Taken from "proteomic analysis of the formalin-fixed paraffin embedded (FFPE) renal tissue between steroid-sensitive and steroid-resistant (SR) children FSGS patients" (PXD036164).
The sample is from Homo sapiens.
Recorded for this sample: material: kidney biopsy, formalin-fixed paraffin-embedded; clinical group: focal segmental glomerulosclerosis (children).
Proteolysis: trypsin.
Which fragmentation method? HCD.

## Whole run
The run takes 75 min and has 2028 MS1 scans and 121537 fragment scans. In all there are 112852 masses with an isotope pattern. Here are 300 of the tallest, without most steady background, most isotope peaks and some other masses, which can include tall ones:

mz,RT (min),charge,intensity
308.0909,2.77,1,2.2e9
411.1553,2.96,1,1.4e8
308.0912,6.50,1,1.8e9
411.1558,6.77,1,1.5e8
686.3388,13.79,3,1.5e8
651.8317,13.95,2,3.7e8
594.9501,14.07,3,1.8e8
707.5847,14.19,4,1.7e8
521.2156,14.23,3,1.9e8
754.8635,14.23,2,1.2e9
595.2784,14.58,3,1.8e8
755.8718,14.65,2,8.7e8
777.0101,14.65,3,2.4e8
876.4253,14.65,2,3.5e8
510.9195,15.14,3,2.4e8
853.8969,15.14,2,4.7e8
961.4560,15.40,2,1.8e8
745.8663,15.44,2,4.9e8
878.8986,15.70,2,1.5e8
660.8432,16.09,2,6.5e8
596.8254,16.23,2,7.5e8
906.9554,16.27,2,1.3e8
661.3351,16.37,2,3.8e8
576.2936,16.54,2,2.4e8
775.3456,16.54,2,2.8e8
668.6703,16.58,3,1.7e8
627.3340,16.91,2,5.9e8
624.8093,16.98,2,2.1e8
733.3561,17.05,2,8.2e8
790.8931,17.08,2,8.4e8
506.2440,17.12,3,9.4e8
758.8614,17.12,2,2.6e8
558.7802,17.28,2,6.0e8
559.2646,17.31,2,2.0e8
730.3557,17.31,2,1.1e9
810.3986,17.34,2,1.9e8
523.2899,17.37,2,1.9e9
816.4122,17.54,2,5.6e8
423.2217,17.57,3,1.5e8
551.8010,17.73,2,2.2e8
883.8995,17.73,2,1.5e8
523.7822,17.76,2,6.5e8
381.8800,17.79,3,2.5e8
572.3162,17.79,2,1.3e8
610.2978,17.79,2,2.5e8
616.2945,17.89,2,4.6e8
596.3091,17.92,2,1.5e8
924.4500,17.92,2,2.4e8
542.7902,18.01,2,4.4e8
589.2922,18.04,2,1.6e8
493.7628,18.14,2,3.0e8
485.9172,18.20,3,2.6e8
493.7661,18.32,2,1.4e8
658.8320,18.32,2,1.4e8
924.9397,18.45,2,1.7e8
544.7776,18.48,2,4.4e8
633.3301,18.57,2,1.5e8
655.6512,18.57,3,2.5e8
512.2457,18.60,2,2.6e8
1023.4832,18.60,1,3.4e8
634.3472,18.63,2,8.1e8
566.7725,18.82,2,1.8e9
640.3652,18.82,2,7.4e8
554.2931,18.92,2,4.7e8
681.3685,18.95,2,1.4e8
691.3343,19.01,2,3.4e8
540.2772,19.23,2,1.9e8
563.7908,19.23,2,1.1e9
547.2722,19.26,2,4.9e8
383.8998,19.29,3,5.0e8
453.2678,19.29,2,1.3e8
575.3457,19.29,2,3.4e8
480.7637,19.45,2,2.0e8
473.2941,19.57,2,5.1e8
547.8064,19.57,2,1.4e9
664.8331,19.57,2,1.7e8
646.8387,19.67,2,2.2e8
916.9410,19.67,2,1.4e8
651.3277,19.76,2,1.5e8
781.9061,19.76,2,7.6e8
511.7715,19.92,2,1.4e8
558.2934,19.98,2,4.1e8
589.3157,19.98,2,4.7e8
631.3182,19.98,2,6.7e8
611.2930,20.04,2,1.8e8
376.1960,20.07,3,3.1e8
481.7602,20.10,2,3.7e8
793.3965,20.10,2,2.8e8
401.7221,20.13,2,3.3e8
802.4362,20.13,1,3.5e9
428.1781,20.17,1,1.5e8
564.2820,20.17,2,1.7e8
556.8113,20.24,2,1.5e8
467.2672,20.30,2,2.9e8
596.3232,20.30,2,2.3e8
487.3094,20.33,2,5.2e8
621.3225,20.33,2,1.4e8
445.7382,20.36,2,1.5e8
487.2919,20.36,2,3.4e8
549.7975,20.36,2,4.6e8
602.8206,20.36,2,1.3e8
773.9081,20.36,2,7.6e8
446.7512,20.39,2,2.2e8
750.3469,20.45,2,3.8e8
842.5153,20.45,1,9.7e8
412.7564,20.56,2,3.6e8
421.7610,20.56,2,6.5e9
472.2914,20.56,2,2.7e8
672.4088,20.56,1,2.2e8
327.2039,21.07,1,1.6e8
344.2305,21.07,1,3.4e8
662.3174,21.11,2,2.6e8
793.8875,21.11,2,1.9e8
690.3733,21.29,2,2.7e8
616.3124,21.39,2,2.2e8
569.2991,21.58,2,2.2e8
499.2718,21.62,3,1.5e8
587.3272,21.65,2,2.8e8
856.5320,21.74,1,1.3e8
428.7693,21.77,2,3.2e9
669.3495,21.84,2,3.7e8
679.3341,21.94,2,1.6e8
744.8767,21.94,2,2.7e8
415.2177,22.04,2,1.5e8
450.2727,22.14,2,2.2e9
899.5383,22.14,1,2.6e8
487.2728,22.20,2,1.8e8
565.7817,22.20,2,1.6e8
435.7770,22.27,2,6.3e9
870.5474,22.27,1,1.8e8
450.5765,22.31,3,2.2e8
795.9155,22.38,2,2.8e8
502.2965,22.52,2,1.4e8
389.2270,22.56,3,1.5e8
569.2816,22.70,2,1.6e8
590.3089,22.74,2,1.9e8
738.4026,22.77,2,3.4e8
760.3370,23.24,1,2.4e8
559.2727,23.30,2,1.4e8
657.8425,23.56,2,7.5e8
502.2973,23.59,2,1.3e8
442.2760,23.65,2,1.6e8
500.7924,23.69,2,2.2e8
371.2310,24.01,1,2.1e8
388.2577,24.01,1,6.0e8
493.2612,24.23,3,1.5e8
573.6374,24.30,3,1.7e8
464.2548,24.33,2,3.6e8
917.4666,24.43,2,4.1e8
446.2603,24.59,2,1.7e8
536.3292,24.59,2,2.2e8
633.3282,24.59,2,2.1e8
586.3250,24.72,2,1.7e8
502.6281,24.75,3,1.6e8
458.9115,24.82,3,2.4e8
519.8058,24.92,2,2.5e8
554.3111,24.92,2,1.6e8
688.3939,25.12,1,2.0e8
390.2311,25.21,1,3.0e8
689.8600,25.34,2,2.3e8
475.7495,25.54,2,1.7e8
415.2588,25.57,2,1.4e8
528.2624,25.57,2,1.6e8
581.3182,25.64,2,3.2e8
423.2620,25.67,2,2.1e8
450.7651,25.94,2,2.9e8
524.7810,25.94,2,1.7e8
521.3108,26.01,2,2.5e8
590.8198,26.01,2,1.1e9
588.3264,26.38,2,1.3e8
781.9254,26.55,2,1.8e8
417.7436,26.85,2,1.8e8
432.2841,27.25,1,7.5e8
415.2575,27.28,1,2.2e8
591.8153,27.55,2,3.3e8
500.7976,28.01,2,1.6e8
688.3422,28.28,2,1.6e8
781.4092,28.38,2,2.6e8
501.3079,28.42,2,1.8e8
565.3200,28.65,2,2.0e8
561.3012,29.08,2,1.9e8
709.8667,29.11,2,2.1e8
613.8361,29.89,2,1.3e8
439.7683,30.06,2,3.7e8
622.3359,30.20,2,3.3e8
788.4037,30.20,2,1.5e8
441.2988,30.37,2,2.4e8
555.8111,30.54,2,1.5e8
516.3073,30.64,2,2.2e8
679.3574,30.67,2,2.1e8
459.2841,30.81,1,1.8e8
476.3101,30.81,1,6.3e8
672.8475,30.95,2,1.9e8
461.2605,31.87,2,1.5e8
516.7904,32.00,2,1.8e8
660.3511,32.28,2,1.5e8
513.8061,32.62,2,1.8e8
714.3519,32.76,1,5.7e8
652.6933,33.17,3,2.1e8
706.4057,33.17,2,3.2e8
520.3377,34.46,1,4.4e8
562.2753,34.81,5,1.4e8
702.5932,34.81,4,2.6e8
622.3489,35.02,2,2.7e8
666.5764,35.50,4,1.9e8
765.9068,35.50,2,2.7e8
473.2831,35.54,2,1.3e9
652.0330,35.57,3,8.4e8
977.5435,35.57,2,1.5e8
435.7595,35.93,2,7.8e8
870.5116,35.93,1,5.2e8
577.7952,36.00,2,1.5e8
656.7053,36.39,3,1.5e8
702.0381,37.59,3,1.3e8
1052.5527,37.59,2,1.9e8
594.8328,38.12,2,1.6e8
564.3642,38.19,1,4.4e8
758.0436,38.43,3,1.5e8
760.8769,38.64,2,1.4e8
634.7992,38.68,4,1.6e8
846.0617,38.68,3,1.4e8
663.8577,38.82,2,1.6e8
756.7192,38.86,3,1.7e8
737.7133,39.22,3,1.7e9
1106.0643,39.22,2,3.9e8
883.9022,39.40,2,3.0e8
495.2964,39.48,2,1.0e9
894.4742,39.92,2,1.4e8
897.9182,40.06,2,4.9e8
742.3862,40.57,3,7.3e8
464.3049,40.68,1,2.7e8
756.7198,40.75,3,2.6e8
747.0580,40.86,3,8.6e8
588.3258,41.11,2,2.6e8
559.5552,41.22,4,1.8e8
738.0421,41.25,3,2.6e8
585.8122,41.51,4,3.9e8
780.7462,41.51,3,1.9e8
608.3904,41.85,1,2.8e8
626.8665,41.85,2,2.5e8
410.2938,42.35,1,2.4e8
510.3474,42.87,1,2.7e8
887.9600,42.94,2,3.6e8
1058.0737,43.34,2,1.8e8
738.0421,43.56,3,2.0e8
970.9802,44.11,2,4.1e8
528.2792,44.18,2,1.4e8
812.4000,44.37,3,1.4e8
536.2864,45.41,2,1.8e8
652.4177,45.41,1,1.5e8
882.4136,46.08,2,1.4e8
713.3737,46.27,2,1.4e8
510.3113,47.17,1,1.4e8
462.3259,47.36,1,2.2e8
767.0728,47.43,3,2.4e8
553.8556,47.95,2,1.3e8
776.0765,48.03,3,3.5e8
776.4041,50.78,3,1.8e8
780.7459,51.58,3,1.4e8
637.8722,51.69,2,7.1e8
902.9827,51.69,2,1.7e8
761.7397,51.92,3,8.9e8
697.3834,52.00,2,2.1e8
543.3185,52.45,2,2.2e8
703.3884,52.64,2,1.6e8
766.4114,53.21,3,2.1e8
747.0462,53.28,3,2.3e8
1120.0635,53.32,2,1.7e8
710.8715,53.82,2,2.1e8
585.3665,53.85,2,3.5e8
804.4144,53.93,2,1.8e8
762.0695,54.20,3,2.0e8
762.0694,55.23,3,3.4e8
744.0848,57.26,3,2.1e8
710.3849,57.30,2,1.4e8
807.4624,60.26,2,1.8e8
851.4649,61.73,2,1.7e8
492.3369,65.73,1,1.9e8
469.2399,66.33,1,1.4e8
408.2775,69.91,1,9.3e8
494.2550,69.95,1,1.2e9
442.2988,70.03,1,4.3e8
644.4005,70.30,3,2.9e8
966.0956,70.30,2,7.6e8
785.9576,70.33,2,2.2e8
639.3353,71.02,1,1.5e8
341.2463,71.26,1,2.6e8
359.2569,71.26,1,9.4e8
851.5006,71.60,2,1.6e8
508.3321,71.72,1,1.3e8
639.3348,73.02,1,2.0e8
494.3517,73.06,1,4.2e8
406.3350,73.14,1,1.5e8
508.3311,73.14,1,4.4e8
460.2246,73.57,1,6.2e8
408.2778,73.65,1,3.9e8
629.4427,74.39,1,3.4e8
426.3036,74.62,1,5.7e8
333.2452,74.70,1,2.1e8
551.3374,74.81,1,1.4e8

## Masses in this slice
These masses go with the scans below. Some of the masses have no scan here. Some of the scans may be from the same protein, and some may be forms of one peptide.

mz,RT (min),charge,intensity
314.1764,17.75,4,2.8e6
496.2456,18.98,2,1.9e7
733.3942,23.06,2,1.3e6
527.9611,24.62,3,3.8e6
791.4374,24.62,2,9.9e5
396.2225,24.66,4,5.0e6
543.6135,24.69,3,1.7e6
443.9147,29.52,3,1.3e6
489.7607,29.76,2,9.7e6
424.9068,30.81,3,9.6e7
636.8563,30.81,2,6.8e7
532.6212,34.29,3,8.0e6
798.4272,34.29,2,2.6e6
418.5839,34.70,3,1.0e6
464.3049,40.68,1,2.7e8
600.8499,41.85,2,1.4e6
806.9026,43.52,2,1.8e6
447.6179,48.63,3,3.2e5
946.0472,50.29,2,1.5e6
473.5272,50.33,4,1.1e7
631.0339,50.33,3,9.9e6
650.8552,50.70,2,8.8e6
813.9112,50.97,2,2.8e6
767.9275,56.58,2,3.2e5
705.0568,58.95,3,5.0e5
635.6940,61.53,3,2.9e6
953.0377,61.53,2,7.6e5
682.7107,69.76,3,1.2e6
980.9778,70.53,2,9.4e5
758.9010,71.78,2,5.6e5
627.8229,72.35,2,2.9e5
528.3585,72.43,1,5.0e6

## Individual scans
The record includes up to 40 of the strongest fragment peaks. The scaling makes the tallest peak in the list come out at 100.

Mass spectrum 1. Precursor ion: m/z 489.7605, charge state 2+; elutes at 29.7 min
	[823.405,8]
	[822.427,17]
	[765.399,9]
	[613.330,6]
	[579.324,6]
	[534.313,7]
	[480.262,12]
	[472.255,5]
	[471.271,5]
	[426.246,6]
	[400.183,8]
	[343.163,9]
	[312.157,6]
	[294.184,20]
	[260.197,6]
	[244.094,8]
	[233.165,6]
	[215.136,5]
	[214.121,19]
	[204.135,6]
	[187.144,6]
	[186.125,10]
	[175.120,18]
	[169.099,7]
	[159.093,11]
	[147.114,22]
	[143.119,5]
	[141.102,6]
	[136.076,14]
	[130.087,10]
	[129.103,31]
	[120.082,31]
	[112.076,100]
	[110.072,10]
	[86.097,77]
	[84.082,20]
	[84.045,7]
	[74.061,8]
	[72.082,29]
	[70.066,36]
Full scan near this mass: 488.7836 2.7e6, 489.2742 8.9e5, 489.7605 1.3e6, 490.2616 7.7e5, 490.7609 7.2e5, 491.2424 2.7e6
Candidates: {"K[+27.9949]GADVWFK": "likely, 80%", "[+27.9949]-KGADVWFK": "unlikely, 5%"}
The site of the modification is ambiguous.
Source protein: Protein S100-A8 (S100A8, P05109)
Ion assignments (first sequence): 72.082: immonium V, 84.082: immonium K-NH3, 120.082: immonium F, 129.103: a1, 130.087: y1-NH3, 147.114: y1, 159.093: immonium W, 186.125: a2, 214.121: b2, 244.094: internal GAD, 294.184: y2, 343.163: b6++, 400.183: b4, 480.262: y3, 579.324: y4, 765.399: y6, 822.427: y7

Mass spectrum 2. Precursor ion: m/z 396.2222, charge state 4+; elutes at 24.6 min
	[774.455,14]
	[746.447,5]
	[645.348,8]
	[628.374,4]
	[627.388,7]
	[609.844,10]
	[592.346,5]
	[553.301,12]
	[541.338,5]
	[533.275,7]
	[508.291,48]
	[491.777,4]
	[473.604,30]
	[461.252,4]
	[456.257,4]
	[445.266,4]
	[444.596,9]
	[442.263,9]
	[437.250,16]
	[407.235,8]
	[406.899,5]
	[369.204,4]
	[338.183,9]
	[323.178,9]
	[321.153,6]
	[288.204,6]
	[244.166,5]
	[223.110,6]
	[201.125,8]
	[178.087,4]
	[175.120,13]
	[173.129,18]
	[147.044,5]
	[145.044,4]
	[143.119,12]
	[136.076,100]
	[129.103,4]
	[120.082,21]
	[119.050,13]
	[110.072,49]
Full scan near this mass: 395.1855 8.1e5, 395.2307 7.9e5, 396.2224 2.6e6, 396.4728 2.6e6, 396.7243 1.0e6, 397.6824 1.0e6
Candidates: {"YSLIK[+14.0157]GNFHAVYR": "probable, 85%"}
Source protein: Protein S100-A8 (S100A8, P05109)
Ion assignments: 110.072: immonium H, 120.082: immonium F, 136.076: immonium Y, 173.129: internal SL-CO, 175.120: y1, 201.125: internal SL, 223.110: a2, 323.178: y5++, 338.183: y2, 369.204: y9+++, 406.899: y10+++, 407.235: y10+++ isotope, 437.250: y3, 444.596: y11+++, 461.252: internal K[+14.0157]GNF, 473.604: y12+++, 508.291: y4, 553.301: y9++, 609.844: y10++, 645.348: y5

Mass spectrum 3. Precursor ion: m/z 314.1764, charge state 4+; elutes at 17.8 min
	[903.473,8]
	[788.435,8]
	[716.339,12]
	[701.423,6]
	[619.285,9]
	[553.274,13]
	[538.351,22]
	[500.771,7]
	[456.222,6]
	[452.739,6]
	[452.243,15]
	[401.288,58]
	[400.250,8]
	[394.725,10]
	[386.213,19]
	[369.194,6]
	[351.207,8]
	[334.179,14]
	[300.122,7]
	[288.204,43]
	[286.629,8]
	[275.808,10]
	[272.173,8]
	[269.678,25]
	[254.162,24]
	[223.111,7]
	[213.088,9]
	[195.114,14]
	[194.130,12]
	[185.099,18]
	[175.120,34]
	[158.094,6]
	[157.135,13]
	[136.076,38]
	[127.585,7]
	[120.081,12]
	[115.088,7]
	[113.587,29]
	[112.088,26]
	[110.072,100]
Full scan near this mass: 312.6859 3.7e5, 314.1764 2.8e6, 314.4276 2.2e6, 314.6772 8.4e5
Candidates: {"PRPDSYHLLR": "confident, 99%"}
Source protein: Sodium/glucose cotransporter 2 (SLC5A2, P31639)
Ion assignments: 110.072: immonium H, 112.088: immonium R-NH3, 127.585: b2++, 136.076: immonium Y, 158.094: y1-NH3, 175.120: y1, 213.088: internal PD, 254.162: b2, 269.678: y4++, 288.204: y2, 300.122: internal PDS, 334.179: y8+++, 386.213: y9+++, 394.725: y6++, 401.288: y3, 452.243: y7++, 456.222: internal RPDS, 500.771: y8++, 538.351: y4, 553.274: b5, 701.423: y5, 716.339: b6, 788.435: y6, 903.473: y7

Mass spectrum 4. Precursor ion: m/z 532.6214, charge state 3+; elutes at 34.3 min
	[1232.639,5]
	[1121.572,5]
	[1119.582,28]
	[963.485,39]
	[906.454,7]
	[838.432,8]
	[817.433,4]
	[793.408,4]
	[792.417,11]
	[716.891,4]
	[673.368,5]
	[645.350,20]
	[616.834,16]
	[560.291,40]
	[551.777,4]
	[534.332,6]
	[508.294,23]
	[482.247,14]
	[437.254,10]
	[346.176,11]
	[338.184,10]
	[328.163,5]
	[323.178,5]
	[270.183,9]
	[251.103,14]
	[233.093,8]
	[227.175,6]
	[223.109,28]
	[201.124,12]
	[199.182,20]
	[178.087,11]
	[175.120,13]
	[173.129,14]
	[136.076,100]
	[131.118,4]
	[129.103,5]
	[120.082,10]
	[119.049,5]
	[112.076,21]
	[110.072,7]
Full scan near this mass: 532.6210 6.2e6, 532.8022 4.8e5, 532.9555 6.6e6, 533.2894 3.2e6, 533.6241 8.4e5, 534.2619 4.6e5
Compared with scan 2, this peptide measures about 13.98 Da heavier. The peaks in common include that scan's y1, y2, y3, y4, y5 and y5++. Shifted by that mass, divided by the ion's charge: scan 2's y9++ to 560.291, y10++ to 616.834.
Candidates: {"YSLIK[+27.9949]GNFHAVYR": "probable, 90%"}
Source protein: Protein S100-A8 (S100A8, P05109)
Ion assignments: 110.072: immonium H, 120.082: immonium F, 136.076: immonium Y, 173.129: internal SL-CO, 175.120: y1, 199.182: internal LI-CO, 201.124: internal SL, 223.109: a2, 227.175: internal LI, 233.093: b2-H2O, 251.103: b2, 270.183: internal IK[+27.9949], 323.178: y5++, 328.163: internal K[+27.9949]GN, 338.184: y2, 346.176: b3-H2O, 437.254: y3, 482.247: y8++, 508.294: y4, 551.777: y9-NH3++, 560.291: y9++, 616.834: y10++, 645.350: y5, 673.368: y11++, 716.891: y12++, 792.417: y6, 906.454: y7, 963.485: y8, 1119.582: y9

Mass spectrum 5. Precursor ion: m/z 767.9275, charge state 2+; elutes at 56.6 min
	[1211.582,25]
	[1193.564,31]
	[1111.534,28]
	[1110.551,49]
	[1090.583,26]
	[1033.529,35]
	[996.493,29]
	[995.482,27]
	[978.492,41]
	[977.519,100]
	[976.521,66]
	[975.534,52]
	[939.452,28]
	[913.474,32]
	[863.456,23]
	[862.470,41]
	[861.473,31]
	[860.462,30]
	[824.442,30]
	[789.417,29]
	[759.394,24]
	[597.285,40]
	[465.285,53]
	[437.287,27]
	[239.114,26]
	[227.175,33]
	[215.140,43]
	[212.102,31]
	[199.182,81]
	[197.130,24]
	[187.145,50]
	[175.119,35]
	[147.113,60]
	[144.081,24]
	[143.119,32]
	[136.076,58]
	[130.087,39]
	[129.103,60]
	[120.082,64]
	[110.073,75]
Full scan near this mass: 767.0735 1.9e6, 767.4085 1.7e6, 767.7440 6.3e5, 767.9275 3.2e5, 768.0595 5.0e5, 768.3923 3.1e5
Candidates: {"LTSTVMLWLQTNK": "possible, 50%"}
Source protein: F-actin-capping protein subunit beta (CAPZB, P47756), if the peptide is right
Ion assignments: 129.103: y1-H2O, 130.087: y1-NH3, 147.113: y1, 187.145: a2, 197.130: b2-H2O, 215.140: b2, 759.394: parent-NH3++, 789.417: y6, 1033.529: y8

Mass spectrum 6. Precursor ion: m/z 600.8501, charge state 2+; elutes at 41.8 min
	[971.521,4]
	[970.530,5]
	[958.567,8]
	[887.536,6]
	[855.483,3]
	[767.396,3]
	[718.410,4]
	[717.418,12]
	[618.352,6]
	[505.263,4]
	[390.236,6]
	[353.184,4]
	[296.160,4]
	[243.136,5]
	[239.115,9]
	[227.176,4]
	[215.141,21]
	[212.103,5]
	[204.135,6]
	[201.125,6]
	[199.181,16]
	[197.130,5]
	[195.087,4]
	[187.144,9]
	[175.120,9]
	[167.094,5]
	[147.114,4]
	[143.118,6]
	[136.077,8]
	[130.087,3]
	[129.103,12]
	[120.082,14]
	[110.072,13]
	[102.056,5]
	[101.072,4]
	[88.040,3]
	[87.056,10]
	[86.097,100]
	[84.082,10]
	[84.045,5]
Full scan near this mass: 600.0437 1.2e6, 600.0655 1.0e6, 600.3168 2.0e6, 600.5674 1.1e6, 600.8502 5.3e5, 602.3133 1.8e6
Candidates: {"EIAGIVLDVGSK": "confident, 99%"}
Source protein: Quinone oxidoreductase-like protein 1 (CRYZL1, O95825)
Ion assignments: 84.045: immonium E-H2O, 84.082: immonium K-NH3, 86.097: immonium L/I, 88.040: immonium D, 102.056: a1, 129.103: y1-H2O, 130.087: y1-NH3, 147.114: y1, 215.141: a2, 243.136: b2, 296.160: b3-H2O, 353.184: b4-H2O, 390.236: y4, 505.263: y5, 618.352: y6, 717.418: y7, 887.536: y9, 958.567: y10

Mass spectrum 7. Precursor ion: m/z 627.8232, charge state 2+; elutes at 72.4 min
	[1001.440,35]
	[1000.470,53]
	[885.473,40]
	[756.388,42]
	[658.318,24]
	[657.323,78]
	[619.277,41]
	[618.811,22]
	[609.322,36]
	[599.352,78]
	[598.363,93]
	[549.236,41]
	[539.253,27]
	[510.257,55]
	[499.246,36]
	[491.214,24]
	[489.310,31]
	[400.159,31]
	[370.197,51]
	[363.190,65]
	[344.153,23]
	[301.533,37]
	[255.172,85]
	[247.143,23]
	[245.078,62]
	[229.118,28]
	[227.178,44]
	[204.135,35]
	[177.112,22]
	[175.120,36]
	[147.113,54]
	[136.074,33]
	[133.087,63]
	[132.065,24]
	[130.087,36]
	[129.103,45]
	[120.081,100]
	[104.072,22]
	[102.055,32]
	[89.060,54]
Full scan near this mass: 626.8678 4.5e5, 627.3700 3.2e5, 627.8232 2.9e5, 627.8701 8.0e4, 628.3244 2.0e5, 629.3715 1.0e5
Candidates: {"[+27.9949]-LLDEVFFSEK": "probable, 90%"}
Source protein: Proteasome subunit alpha type-4 (PSMA4, P25789)
Ion assignments: 102.055: immonium E, 120.081: immonium F, 129.103: y1-H2O, 130.087: y1-NH3, 147.113: y1, 227.178: a2, 229.118: internal LD, 245.078: internal DE, 247.143: internal VF, 255.172: b2, 363.190: y3, 370.197: b3, 491.214: internal DEVF, 499.246: b4, 510.257: y4, 618.811: parent-H2O++, 657.323: y5, 756.388: y6, 1000.470: y8

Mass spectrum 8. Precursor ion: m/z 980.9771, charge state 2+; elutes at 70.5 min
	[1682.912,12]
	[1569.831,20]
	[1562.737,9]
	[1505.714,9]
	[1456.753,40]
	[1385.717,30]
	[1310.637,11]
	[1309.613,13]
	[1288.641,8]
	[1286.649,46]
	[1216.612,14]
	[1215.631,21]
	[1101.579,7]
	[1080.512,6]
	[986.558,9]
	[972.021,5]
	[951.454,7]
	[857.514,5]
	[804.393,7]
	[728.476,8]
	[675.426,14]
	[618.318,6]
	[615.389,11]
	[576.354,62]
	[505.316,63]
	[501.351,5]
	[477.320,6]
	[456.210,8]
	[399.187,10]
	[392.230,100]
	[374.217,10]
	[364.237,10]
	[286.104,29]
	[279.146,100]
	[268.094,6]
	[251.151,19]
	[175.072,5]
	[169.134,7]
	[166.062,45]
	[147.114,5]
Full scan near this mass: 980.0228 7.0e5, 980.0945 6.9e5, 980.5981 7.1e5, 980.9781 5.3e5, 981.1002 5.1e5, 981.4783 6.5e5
Candidates: {"[+27.9949]-EQLGPVTQEFWDNLEK": "possible, 40%"}
Source protein: Apolipoprotein A-I (APOA1, P02647), if the peptide is right
Ion assignments: 147.114: y1, 268.094: b2-H2O, 286.104: b2, 399.187: b3, 456.210: b4, 618.318: y5, 804.393: y6, 951.454: y7, 1080.512: y8, 1309.613: y10, 1505.714: y12, 1562.737: y13

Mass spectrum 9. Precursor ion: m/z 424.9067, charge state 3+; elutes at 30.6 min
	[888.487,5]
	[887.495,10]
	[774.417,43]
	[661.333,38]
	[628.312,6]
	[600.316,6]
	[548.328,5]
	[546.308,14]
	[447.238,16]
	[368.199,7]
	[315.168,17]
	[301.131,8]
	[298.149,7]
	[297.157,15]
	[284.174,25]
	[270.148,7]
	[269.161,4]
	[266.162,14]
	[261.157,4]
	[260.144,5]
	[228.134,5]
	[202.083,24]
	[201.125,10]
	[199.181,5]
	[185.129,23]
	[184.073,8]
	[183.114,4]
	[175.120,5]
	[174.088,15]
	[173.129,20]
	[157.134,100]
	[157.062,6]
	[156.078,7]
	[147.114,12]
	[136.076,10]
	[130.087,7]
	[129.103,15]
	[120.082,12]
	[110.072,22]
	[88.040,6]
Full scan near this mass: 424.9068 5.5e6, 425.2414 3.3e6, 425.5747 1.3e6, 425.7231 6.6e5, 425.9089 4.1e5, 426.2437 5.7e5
Candidates: {"ALNSIIDVYHK": "confident, 99%"}
Source protein: Protein S100-A8 (S100A8, P05109)
Ion assignments: 88.040: immonium D, 110.072: immonium H, 129.103: y1-H2O, 130.087: y1-NH3, 136.076: immonium Y, 147.114: y1, 157.134: a2, 173.129: internal SI-CO, 174.088: internal NS-CO, 183.114: internal SI-H2O, 184.073: internal NS-H2O, 185.129: b2, 201.125: internal SI, 202.083: internal NS, 228.134: internal LN, 266.162: y2-H2O, 284.174: y2, 297.157: internal LNS-H2O, 301.131: internal YH, 315.168: internal LNS, 368.199: b4-H2O, 447.238: y3, 546.308: y4, 661.333: y5, 774.417: y6, 887.495: y7

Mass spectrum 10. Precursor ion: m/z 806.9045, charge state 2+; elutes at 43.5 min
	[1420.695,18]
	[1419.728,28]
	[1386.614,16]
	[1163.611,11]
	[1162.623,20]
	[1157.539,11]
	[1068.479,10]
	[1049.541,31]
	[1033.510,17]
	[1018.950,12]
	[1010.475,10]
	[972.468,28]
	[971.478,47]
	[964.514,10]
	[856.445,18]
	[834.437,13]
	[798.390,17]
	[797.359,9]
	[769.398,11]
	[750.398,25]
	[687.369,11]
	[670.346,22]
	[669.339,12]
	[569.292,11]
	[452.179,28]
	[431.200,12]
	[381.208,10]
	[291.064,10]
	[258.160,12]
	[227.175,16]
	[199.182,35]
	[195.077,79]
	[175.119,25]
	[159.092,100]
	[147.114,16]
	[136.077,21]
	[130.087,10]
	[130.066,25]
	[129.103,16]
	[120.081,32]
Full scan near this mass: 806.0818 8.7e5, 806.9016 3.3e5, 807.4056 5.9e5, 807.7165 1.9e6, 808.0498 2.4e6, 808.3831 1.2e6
Candidates: {"LLDNWDSVTSTFSK": "confident, 99%"}
Source protein: Apolipoprotein A-I (APOA1, P02647)
Ion assignments: 120.081: immonium F, 129.103: y1-H2O, 130.087: y1-NH3, 147.114: y1, 159.092: immonium W, 199.182: a2, 227.175: b2, 381.208: y3, 569.292: y5, 670.346: y6, 769.398: y7, 798.390: parent-NH3++, 856.445: y8, 971.478: y9, 1157.539: y10, 1386.614: y12

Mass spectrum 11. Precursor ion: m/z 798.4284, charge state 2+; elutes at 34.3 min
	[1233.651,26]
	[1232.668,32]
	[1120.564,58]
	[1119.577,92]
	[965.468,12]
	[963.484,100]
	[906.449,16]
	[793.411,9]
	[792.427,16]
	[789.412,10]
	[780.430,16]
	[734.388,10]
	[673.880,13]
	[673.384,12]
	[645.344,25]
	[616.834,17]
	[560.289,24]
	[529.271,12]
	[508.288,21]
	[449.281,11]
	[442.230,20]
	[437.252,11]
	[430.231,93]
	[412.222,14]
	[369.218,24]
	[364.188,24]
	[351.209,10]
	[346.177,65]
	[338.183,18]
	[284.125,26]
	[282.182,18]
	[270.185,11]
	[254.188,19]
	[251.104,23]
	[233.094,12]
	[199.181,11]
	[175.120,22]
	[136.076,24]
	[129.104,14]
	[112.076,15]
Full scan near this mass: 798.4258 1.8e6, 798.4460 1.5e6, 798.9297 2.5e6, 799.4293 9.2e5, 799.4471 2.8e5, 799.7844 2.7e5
The same neutral mass as scan 4, in a different charge state and at about the same time. Shared peaks include that scan's y5, y6, y7, y8, y9, y9++, y10++ and y11++.
Candidates: {"YSLIK[+27.9949]GNFHAVYR": "probable, 90%"}
Source protein: Protein S100-A8 (S100A8, P05109)
Ion assignments: 136.076: immonium Y, 175.120: y1, 233.094: b2-H2O, 251.104: b2, 270.185: internal IK[+27.9949], 338.183: y2, 346.177: b3-H2O, 364.188: b3, 437.252: y3, 508.288: y4, 560.289: y9++, 616.834: y10++, 645.344: y5, 673.384: y11++, 673.880: y11++ isotope, 789.412: parent-H2O++, 792.427: y6, 906.449: y7, 963.484: y8, 1119.577: y9, 1232.668: y10

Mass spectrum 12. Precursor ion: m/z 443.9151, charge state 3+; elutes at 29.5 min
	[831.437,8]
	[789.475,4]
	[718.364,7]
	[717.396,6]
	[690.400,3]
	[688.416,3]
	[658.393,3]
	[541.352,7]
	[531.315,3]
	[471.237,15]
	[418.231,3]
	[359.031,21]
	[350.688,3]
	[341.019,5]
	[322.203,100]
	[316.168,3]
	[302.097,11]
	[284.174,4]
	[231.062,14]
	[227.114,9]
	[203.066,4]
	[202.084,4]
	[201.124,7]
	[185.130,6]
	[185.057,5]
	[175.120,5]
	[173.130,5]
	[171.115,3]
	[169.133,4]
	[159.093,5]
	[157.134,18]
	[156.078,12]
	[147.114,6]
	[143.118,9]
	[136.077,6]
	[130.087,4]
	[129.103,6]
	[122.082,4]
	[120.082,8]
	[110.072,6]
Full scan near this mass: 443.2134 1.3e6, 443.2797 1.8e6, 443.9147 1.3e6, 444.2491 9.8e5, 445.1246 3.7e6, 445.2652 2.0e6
Compared with scan 9, this peptide measures about 57.03 Da heavier. Recurring here: that scan's b2, y1 and y2. Moved by the same mass: that scan's y5 to 718.364, y6 to 831.437.
Candidates: {"ALNSIID[+57.0215]VYHK": "likely, 65%", "ALNSIIDVYH[+57.0215]K": "unlikely, 5%"}
The site of the modification is ambiguous.
Source protein: Protein S100-A8 (S100A8, P05109), if the peptide is right
Ion assignments (first sequence): 110.072: immonium H, 129.103: y1-H2O, 130.087: y1-NH3, 136.077: immonium Y, 147.114: y1, 157.134: a2, 185.130: b2, 284.174: y2, 718.364: y5, 831.437: y6

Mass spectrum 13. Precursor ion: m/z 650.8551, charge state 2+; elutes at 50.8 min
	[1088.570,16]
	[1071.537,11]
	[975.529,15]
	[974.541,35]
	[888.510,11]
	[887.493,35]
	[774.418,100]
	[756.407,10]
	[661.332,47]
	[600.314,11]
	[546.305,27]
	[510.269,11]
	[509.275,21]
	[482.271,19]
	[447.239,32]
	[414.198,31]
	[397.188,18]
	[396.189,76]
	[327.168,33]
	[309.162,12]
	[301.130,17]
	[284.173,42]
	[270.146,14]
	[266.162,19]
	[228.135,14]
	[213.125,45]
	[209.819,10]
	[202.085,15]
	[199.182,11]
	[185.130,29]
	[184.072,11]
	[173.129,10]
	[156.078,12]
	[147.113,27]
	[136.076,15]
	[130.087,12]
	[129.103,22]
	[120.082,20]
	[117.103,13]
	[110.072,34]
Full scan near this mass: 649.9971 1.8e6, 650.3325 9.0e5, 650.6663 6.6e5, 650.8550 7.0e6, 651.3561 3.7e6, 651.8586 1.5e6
Compared with scan 9, this peptide measures about 28.00 Da heavier. Recurring here: that scan's y1, y2, y3, y4, y5, y6 and y7. Moved by the same mass: that scan's b2 to 213.125.
Candidates: {"[+27.9949]-ALNSIIDVYHK": "probable, 90%"}
Source protein: Protein S100-A8 (S100A8, P05109)
Ion assignments: 110.072: immonium H, 129.103: y1-H2O, 130.087: y1-NH3, 136.076: immonium Y, 147.113: y1, 184.072: internal NS-H2O, 185.130: a2, 202.085: internal NS, 213.125: b2, 228.135: internal LN, 266.162: y2-H2O, 284.173: y2, 301.130: internal YH, 327.168: b3, 396.189: b4-H2O, 414.198: b4, 447.239: y3, 509.275: b5-H2O, 546.305: y4, 661.332: y5, 756.407: y6-H2O, 774.418: y6, 887.493: y7, 974.541: y8, 1071.537: y9-NH3, 1088.570: y9

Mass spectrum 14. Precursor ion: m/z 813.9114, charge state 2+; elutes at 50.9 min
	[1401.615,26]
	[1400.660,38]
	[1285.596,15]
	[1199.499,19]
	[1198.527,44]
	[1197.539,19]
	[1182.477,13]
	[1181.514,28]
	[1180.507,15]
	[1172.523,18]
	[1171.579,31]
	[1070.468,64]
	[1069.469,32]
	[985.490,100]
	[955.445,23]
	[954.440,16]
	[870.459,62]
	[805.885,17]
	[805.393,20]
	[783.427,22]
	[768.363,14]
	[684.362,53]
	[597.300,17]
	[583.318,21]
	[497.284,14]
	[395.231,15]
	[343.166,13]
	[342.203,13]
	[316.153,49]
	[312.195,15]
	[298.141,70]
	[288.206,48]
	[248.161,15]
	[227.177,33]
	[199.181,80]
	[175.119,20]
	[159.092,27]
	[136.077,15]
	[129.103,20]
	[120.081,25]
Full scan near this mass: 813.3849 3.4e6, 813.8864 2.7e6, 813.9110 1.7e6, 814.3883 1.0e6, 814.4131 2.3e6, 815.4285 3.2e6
Candidates: no confident match

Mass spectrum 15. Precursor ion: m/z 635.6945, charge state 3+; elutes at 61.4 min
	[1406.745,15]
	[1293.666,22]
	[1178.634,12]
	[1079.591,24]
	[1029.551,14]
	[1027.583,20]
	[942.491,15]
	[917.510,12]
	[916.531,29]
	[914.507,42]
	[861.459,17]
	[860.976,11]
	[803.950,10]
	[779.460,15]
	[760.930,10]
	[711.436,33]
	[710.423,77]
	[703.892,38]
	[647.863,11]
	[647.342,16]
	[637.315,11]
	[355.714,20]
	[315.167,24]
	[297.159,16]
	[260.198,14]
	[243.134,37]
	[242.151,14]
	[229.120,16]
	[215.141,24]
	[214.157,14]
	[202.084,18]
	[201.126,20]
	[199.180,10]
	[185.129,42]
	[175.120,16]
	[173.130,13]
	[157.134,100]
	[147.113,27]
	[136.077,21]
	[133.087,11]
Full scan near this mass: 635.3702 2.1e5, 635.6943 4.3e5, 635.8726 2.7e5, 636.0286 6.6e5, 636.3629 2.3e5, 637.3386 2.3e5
Compared with scan 9, this peptide measures about 632.36 Da heavier. Recurring here: scan 9's b2 and y1. Moved by the same mass: that scan's y2 to 916.531 (y7 here), y3 to 1079.591 (y8 here).
Candidates: {"ALNSIIDVYHK[+27.9949]YSLIK": "likely, 80%", "ALNSIIDVYHKYS[+27.9949]LIK": "unlikely, 5%"}
The site of the modification is ambiguous.
Source protein: Protein S100-A8 (S100A8, P05109)
Ion assignments (first sequence): 136.077: immonium Y, 147.113: y1, 157.134: a2, 173.130: internal SI-CO, 185.129: b2, 201.126: internal SI, 202.084: internal NS, 229.120: internal ID, 260.198: y2, 297.159: internal LNS-H2O, 315.167: internal LNS, 647.342: y10++, 703.892: y11++, 779.460: y6, 803.950: y13++, 860.976: y14++, 916.531: y7, 917.510: y15++, 1079.591: y8, 1178.634: y9, 1293.666: y10, 1406.745: y11

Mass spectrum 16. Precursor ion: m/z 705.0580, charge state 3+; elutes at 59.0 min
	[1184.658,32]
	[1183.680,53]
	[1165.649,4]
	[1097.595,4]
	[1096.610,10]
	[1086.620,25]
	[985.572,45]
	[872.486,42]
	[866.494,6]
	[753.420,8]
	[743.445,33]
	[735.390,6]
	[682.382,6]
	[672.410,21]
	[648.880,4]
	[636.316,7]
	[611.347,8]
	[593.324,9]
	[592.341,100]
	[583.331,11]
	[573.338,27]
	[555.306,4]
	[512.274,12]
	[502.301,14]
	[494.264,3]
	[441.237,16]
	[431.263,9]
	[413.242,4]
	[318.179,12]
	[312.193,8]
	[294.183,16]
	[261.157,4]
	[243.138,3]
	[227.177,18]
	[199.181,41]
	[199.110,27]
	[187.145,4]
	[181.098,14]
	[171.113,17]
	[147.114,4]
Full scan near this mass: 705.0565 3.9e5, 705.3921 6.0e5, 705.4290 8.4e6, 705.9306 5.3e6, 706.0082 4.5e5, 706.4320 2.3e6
Candidates: {"LLISPAAEVVEGQAVTLSC[+57.0215]R": "possible, 60%", "FLQFTLRLGSKSVLSTC[+57.0215]R": "unlikely, 10%"}
The fragments do not clearly separate these candidates.
Source protein: Sialoadhesin (SIGLEC1, Q9BZZ2), if the peptide is right
Ion assignments (first sequence): 199.181: a2, 227.177: b2, 636.316: y5, 735.390: y6
Probably mixed in: ILPTLEAVAALGNK, 2+, precursor 705.43. Ions: 147.114: y1, 261.157: y2, 318.179: y3, 431.263: y4, 502.301: y5, 573.338: y6, 743.445: y8, 872.486: y9, 985.572: y10, 1086.620: y11

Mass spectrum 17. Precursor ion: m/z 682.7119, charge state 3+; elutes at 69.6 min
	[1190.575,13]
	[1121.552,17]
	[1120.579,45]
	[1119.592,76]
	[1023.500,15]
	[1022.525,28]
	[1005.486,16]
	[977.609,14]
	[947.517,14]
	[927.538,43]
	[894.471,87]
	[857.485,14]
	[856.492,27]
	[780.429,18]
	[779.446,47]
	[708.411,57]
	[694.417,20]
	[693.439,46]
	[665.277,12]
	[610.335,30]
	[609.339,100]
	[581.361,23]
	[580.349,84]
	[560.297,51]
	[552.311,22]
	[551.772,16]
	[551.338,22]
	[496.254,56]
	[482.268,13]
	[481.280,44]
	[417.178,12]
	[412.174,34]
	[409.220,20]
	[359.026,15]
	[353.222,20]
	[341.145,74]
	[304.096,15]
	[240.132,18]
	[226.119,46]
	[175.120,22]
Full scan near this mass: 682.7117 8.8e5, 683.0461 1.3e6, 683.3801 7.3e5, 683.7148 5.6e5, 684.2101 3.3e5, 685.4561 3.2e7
Candidates: {"PAALQVLYAPQDAVLSSFR": "confident, 99%"}
Source protein: Sialoadhesin (SIGLEC1, Q9BZZ2)
Ion assignments: 175.120: y1, 226.119: internal PQ, 240.132: b3, 341.145: internal PQD, 353.222: b4, 409.220: y3, 481.280: b5, 496.254: y4, 560.297: y10++, 580.349: b6, 609.339: y5, 693.439: b7, 708.411: y6, 779.446: y7, 856.492: b8, 894.471: y8, 927.538: b9, 1022.525: y9, 1119.592: y10

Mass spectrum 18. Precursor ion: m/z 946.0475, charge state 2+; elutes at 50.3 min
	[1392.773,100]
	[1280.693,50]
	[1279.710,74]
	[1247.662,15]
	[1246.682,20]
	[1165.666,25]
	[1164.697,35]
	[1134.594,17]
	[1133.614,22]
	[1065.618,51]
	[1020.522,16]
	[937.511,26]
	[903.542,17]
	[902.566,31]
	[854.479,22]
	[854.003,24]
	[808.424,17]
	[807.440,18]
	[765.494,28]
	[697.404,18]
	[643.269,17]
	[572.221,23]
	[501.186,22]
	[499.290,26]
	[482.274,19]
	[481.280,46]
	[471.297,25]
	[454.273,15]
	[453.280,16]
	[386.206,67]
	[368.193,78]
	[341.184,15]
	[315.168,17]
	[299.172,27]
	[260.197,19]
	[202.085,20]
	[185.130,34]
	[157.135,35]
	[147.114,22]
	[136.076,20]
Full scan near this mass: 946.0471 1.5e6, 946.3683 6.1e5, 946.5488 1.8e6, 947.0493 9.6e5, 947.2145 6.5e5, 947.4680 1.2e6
Against scan 9, the neutral mass is about 618.38 Da heavier. Recurring here: that scan's b2 and y1. Shifted by that mass: that scan's y3 to 1065.618 (y8 here), y4 to 1164.697 (y9 here), y5 to 1279.710 (y10 here).
Candidates: {"ALNSIIDVYHK[+14.0157]YSLIK": "probable, 85%"}
Source protein: Protein S100-A8 (S100A8, P05109)
Ion assignments: 136.076: immonium Y, 147.114: y1, 157.135: a2, 185.130: b2, 202.085: internal NS, 260.197: y2, 299.172: b3, 315.168: internal LNS, 368.193: b4-H2O, 386.206: b4, 471.297: a5, 481.280: b5-H2O, 499.290: b5, 765.494: y6, 807.440: b14-H2O++, 1065.618: y8, 1164.697: y9, 1279.710: y10

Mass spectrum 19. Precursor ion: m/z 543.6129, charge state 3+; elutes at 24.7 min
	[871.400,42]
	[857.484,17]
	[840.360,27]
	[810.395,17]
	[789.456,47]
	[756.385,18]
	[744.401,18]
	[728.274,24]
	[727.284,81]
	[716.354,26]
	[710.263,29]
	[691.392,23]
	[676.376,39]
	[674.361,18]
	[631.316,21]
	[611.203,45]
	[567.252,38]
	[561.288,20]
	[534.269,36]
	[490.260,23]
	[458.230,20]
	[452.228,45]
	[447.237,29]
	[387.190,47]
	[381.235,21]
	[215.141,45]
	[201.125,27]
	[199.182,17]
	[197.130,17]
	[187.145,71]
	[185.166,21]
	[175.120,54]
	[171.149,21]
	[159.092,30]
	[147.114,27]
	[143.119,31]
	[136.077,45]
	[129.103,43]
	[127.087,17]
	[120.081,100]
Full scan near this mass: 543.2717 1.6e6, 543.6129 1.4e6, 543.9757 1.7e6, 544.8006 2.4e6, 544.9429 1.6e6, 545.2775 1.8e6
Candidates: {"VVGK[+14.0157]DYLLC[+57.0215]DYNR": "likely, 70%", "VVGKD[+14.0157]YLLC[+57.0215]DYNR": "unlikely, 15%"}
The site of the modification is ambiguous.
Source protein: F-actin-capping protein subunit beta (CAPZB, P47756)
Ion assignments (first sequence): 136.077: immonium Y, 171.149: a2, 175.120: y1, 452.228: y3, 567.252: y4, 676.376: b6, 710.263: y5-NH3, 727.284: y5, 756.385: y12-H2O++, 789.456: b7, 840.360: y6

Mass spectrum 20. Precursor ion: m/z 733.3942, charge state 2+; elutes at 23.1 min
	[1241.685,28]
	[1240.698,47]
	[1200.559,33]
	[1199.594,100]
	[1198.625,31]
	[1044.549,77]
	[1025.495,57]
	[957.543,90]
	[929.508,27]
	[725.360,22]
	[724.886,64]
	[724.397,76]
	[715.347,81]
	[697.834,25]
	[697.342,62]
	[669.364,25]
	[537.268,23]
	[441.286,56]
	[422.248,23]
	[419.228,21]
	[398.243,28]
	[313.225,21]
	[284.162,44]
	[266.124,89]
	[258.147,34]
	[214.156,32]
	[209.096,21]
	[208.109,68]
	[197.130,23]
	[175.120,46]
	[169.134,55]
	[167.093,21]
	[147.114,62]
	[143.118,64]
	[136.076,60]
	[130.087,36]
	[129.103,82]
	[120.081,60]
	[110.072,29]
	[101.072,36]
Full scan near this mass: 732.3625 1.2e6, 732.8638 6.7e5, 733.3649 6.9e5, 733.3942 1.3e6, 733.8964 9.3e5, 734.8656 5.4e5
Candidates: {"AK[+14.0157]VQPYLDDFQK": "probable, 90%"}
Source protein: Apolipoprotein A-I (APOA1, P02647)
Ion assignments: 101.072: immonium Q, 120.081: immonium F, 129.103: y1-H2O, 130.087: y1-NH3, 136.076: immonium Y, 147.114: y1, 197.130: b2-NH3, 214.156: b2, 258.147: y2-NH3, 313.225: b3, 422.248: y3, 441.286: b4, 537.268: y4, 724.397: parent-H2O++, 724.886: parent-NH3++, 929.508: b8, 1025.495: y8, 1044.549: b9

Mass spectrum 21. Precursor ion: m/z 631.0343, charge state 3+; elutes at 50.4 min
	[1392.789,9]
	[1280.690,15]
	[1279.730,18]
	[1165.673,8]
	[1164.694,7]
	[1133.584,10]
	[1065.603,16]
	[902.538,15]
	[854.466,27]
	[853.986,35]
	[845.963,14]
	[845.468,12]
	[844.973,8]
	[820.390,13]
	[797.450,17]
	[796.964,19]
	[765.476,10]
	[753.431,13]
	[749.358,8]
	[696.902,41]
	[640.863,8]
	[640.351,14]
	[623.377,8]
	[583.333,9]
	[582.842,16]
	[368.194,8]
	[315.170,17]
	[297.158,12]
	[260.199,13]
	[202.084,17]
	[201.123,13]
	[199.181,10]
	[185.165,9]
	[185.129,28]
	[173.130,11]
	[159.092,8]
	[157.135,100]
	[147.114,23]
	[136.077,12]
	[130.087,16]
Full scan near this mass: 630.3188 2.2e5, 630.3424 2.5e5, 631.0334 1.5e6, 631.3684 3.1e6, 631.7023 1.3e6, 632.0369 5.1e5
Same neutral mass as scan 18, in a different charge state and at about the same time. The peaks in common include scan 18's b2, y1, y2, y6, y8, y9 and y10.
Candidates: {"ALNSIIDVYHK[+14.0157]YSLIK": "probable, 90%"}
Source protein: Protein S100-A8 (S100A8, P05109)
Ion assignments: 130.087: y1-NH3, 136.077: immonium Y, 147.114: y1, 157.135: a2, 173.130: internal SI-CO, 185.129: b2, 201.123: internal SI, 202.084: internal NS, 260.199: y2, 368.194: b4-H2O, 582.842: y9++, 623.377: y5, 640.351: y10++, 696.902: y11++, 753.431: y12++, 765.476: y6, 796.964: y13++, 844.973: y14-H2O++, 845.468: y14-NH3++, 845.963: y14-NH3++ isotope, 853.986: y14++, 902.538: y7, 1065.603: y8, 1164.694: y9, 1279.730: y10, 1392.789: y11

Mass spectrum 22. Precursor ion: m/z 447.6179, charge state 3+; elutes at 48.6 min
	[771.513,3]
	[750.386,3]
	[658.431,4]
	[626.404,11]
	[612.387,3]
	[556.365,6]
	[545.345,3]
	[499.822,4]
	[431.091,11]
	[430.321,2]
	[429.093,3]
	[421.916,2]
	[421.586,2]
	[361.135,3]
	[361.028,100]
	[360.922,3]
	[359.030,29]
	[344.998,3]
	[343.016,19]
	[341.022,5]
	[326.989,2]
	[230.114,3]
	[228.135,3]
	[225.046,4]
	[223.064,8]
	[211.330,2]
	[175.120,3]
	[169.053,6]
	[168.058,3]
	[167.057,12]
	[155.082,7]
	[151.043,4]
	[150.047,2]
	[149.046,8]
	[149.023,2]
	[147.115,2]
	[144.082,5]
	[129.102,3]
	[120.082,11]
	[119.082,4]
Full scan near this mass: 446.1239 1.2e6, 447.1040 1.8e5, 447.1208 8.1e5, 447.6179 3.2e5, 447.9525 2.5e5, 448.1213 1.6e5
Candidates: {"TQLNLLLDK[+14.0157]LR": "possible, 40%"}
Source protein: Unconventional myosin-VI (MYO6, Q9UM54), if the peptide is right
Ion assignments: 175.120: y1, 230.114: b2, 430.321: y3, 499.822: y8++, 545.345: y4, 556.365: y9++, 658.431: y5, 771.513: y6

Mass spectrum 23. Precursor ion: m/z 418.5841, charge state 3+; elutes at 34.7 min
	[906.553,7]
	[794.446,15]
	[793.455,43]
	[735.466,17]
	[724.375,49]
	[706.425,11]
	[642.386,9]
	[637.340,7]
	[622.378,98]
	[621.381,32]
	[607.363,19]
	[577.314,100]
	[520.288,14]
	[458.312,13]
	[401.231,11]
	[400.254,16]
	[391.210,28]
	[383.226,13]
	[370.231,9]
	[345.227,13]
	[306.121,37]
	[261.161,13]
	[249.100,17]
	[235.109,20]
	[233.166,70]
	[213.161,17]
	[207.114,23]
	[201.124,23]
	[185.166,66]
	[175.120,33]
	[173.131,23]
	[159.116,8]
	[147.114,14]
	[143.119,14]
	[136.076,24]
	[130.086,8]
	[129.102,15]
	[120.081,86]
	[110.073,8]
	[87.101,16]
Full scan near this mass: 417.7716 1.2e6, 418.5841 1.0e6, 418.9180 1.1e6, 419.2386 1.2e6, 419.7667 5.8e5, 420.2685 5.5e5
Candidates: {"LSFISVGNK[+14.0157]FK": "likely, 70%"}
Source protein: Unconventional myosin-VI (MYO6, Q9UM54), if the peptide is right
Ion assignments: 120.081: immonium F, 129.102: y1-H2O, 130.086: y1-NH3, 147.114: y1, 173.131: a2, 201.124: b2, 607.363: y5, 706.425: y6, 793.455: y7, 906.553: y8

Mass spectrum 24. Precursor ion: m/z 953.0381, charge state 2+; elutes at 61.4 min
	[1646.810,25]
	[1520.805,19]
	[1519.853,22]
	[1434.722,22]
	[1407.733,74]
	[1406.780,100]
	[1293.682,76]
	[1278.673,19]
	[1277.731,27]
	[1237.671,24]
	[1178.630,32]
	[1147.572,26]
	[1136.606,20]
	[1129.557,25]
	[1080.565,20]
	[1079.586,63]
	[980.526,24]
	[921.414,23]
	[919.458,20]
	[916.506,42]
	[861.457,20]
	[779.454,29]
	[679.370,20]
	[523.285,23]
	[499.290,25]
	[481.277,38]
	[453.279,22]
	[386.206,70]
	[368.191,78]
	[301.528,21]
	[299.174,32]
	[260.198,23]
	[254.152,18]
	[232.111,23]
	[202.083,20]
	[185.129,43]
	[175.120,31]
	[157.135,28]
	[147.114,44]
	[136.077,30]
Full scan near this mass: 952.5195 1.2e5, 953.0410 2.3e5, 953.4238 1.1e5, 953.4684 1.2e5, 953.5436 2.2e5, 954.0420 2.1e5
Compared with scan 21, this peptide measures about 13.98 Da heavier. The peaks in common include that scan's b2, y1 and y2. Shifted by that mass: scan 21's y6 to 779.454, y8 to 1079.586, y10 to 1293.682, y11 to 1406.780.
Candidates: {"ALNSIIDVYHK[+27.9949]YSLIK": "possible, 60%", "ALNSIIDVYHKYS[+27.9949]LIK": "unlikely, 20%"}
The site of the modification is ambiguous.
Source protein: Protein S100-A8 (S100A8, P05109), if the peptide is right
Ion assignments (first sequence): 136.077: immonium Y, 147.114: y1, 157.135: a2, 185.129: b2, 202.083: internal NS, 260.198: y2, 299.174: b3, 368.191: b4-H2O, 386.206: b4, 481.277: b5-H2O, 499.290: b5, 779.454: y6, 1079.586: y8, 1293.682: y10, 1406.780: y11, 1519.853: y12

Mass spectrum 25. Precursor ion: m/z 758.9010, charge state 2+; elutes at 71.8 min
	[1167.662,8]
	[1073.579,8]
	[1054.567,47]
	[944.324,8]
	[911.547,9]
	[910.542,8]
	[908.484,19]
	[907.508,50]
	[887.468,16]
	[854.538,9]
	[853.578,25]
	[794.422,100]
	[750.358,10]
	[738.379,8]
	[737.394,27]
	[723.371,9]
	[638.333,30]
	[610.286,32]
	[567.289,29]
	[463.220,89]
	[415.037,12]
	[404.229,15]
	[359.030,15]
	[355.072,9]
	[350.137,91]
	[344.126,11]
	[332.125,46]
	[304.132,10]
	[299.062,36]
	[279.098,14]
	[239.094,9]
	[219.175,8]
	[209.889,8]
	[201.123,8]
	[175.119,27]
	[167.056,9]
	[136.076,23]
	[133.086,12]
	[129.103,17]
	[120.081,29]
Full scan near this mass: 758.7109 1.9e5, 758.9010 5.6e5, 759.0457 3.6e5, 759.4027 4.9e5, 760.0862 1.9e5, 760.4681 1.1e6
Candidates: {"[+27.9949]-YSALFLGVAYGATR": "probable, 90%"}
Source protein: ATP synthase F(0) complex subunit e, mitochondrial (ATP5ME, P56385)
Ion assignments: 120.081: immonium F, 136.076: immonium Y, 175.119: y1, 279.098: b2, 332.125: b3-H2O, 350.137: b3, 404.229: y4, 463.220: b4, 567.289: y5, 610.286: b5, 638.333: y6, 723.371: b6, 737.394: y7, 794.422: y8, 907.508: y9, 1054.567: y10, 1167.662: y11

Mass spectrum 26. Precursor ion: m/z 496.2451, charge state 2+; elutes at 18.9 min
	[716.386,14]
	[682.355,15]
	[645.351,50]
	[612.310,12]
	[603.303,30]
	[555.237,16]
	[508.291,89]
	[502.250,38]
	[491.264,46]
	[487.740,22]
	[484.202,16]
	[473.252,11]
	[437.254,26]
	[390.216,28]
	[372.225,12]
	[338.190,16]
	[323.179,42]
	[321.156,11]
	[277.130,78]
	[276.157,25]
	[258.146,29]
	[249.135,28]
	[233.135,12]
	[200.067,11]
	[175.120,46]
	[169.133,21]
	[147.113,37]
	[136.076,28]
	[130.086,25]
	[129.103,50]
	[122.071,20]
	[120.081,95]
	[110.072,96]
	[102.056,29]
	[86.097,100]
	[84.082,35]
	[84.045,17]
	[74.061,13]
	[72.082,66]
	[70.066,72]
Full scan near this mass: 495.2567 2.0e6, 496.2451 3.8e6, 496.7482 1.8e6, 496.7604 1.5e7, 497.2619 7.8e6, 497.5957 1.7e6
Relative to scan 11, the neutral mass is about 604.37 Da lighter. The peaks in common include scan 11's y1, y3, y4 and y5.
Candidates: {"[+27.9949]-GNFHAVYR": "probable, 85%"}
Source protein: Protein S100-A8 (S100A8, P05109)
Ion assignments: 72.082: immonium V, 110.072: immonium H, 120.081: immonium F, 136.076: immonium Y, 175.120: y1, 200.067: b2, 321.156: y2-NH3, 323.179: y5++, 437.254: y3, 484.202: b4, 491.264: y4-NH3, 508.291: y4, 555.237: b5, 645.351: y5

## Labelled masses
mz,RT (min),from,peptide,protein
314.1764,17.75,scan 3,PRPDSYHLLR,SLC5A2
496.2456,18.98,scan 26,[+27.9949]-GNFHAVYR,S100A8
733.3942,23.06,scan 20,AK[+14.0157]VQPYLDDFQK,APOA1
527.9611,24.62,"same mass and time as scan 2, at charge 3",YSLIK[+14.0157]GNFHAVYR,S100A8
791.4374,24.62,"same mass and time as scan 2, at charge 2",YSLIK[+14.0157]GNFHAVYR,S100A8
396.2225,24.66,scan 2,YSLIK[+14.0157]GNFHAVYR,S100A8
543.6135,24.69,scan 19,VVGK[+14.0157]DYLLC[+57.0215]DYNR (site uncertain),CAPZB
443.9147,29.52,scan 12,ALNSIID[+57.0215]VYHK (uncertain),"S100A8, if the peptide is right"
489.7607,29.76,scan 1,K[+27.9949]GADVWFK (site uncertain),S100A8
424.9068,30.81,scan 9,ALNSIIDVYHK,S100A8
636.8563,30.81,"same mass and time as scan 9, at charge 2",ALNSIIDVYHK,S100A8
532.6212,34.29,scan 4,YSLIK[+27.9949]GNFHAVYR,S100A8
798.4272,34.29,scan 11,YSLIK[+27.9949]GNFHAVYR,S100A8
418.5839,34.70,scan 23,LSFISVGNK[+14.0157]FK (uncertain),"MYO6, if the peptide is right"
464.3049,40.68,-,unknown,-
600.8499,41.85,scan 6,EIAGIVLDVGSK,CRYZL1
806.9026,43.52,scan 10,LLDNWDSVTSTFSK,APOA1
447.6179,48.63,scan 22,TQLNLLLDK[+14.0157]LR (only a guess),"MYO6, if the peptide is right"
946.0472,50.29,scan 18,ALNSIIDVYHK[+14.0157]YSLIK,S100A8
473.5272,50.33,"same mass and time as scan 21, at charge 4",ALNSIIDVYHK[+14.0157]YSLIK,S100A8
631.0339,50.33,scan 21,ALNSIIDVYHK[+14.0157]YSLIK,S100A8
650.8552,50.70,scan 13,[+27.9949]-ALNSIIDVYHK,S100A8
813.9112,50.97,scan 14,unknown,-
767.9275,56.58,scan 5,LTSTVMLWLQTNK (uncertain),"CAPZB, if the peptide is right"
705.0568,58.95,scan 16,LLISPAAEVVEGQAVTLSC[+57.0215]R (uncertain),"SIGLEC1, if the peptide is right"
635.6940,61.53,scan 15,ALNSIIDVYHK[+27.9949]YSLIK (site uncertain),S100A8
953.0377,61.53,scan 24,ALNSIIDVYHK[+27.9949]YSLIK (uncertain),"S100A8, if the peptide is right"
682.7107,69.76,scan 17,PAALQVLYAPQDAVLSSFR,SIGLEC1
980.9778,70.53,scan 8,[+27.9949]-EQLGPVTQEFWDNLEK (only a guess),"APOA1, if the peptide is right"
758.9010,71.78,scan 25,[+27.9949]-YSALFLGVAYGATR,ATP5ME
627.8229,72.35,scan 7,[+27.9949]-LLDEVFFSEK,PSMA4
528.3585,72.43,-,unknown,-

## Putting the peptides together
- Scans 1, 2, 4, 9, 11, 13, 15, 18, 21 and 26: 5 peptides of Protein S100-A8 (S100A8, P05109). These scans cover residues 8-31 and 49-56 of its 93 residues. Scans 12 and 24 may belong here too.
- Scans 10 and 20: 2 peptides of Apolipoprotein A-I (APOA1, P02647). These scans cover residues 70-83 and 119-130 of its 267 residues. Scan 8 may belong here too.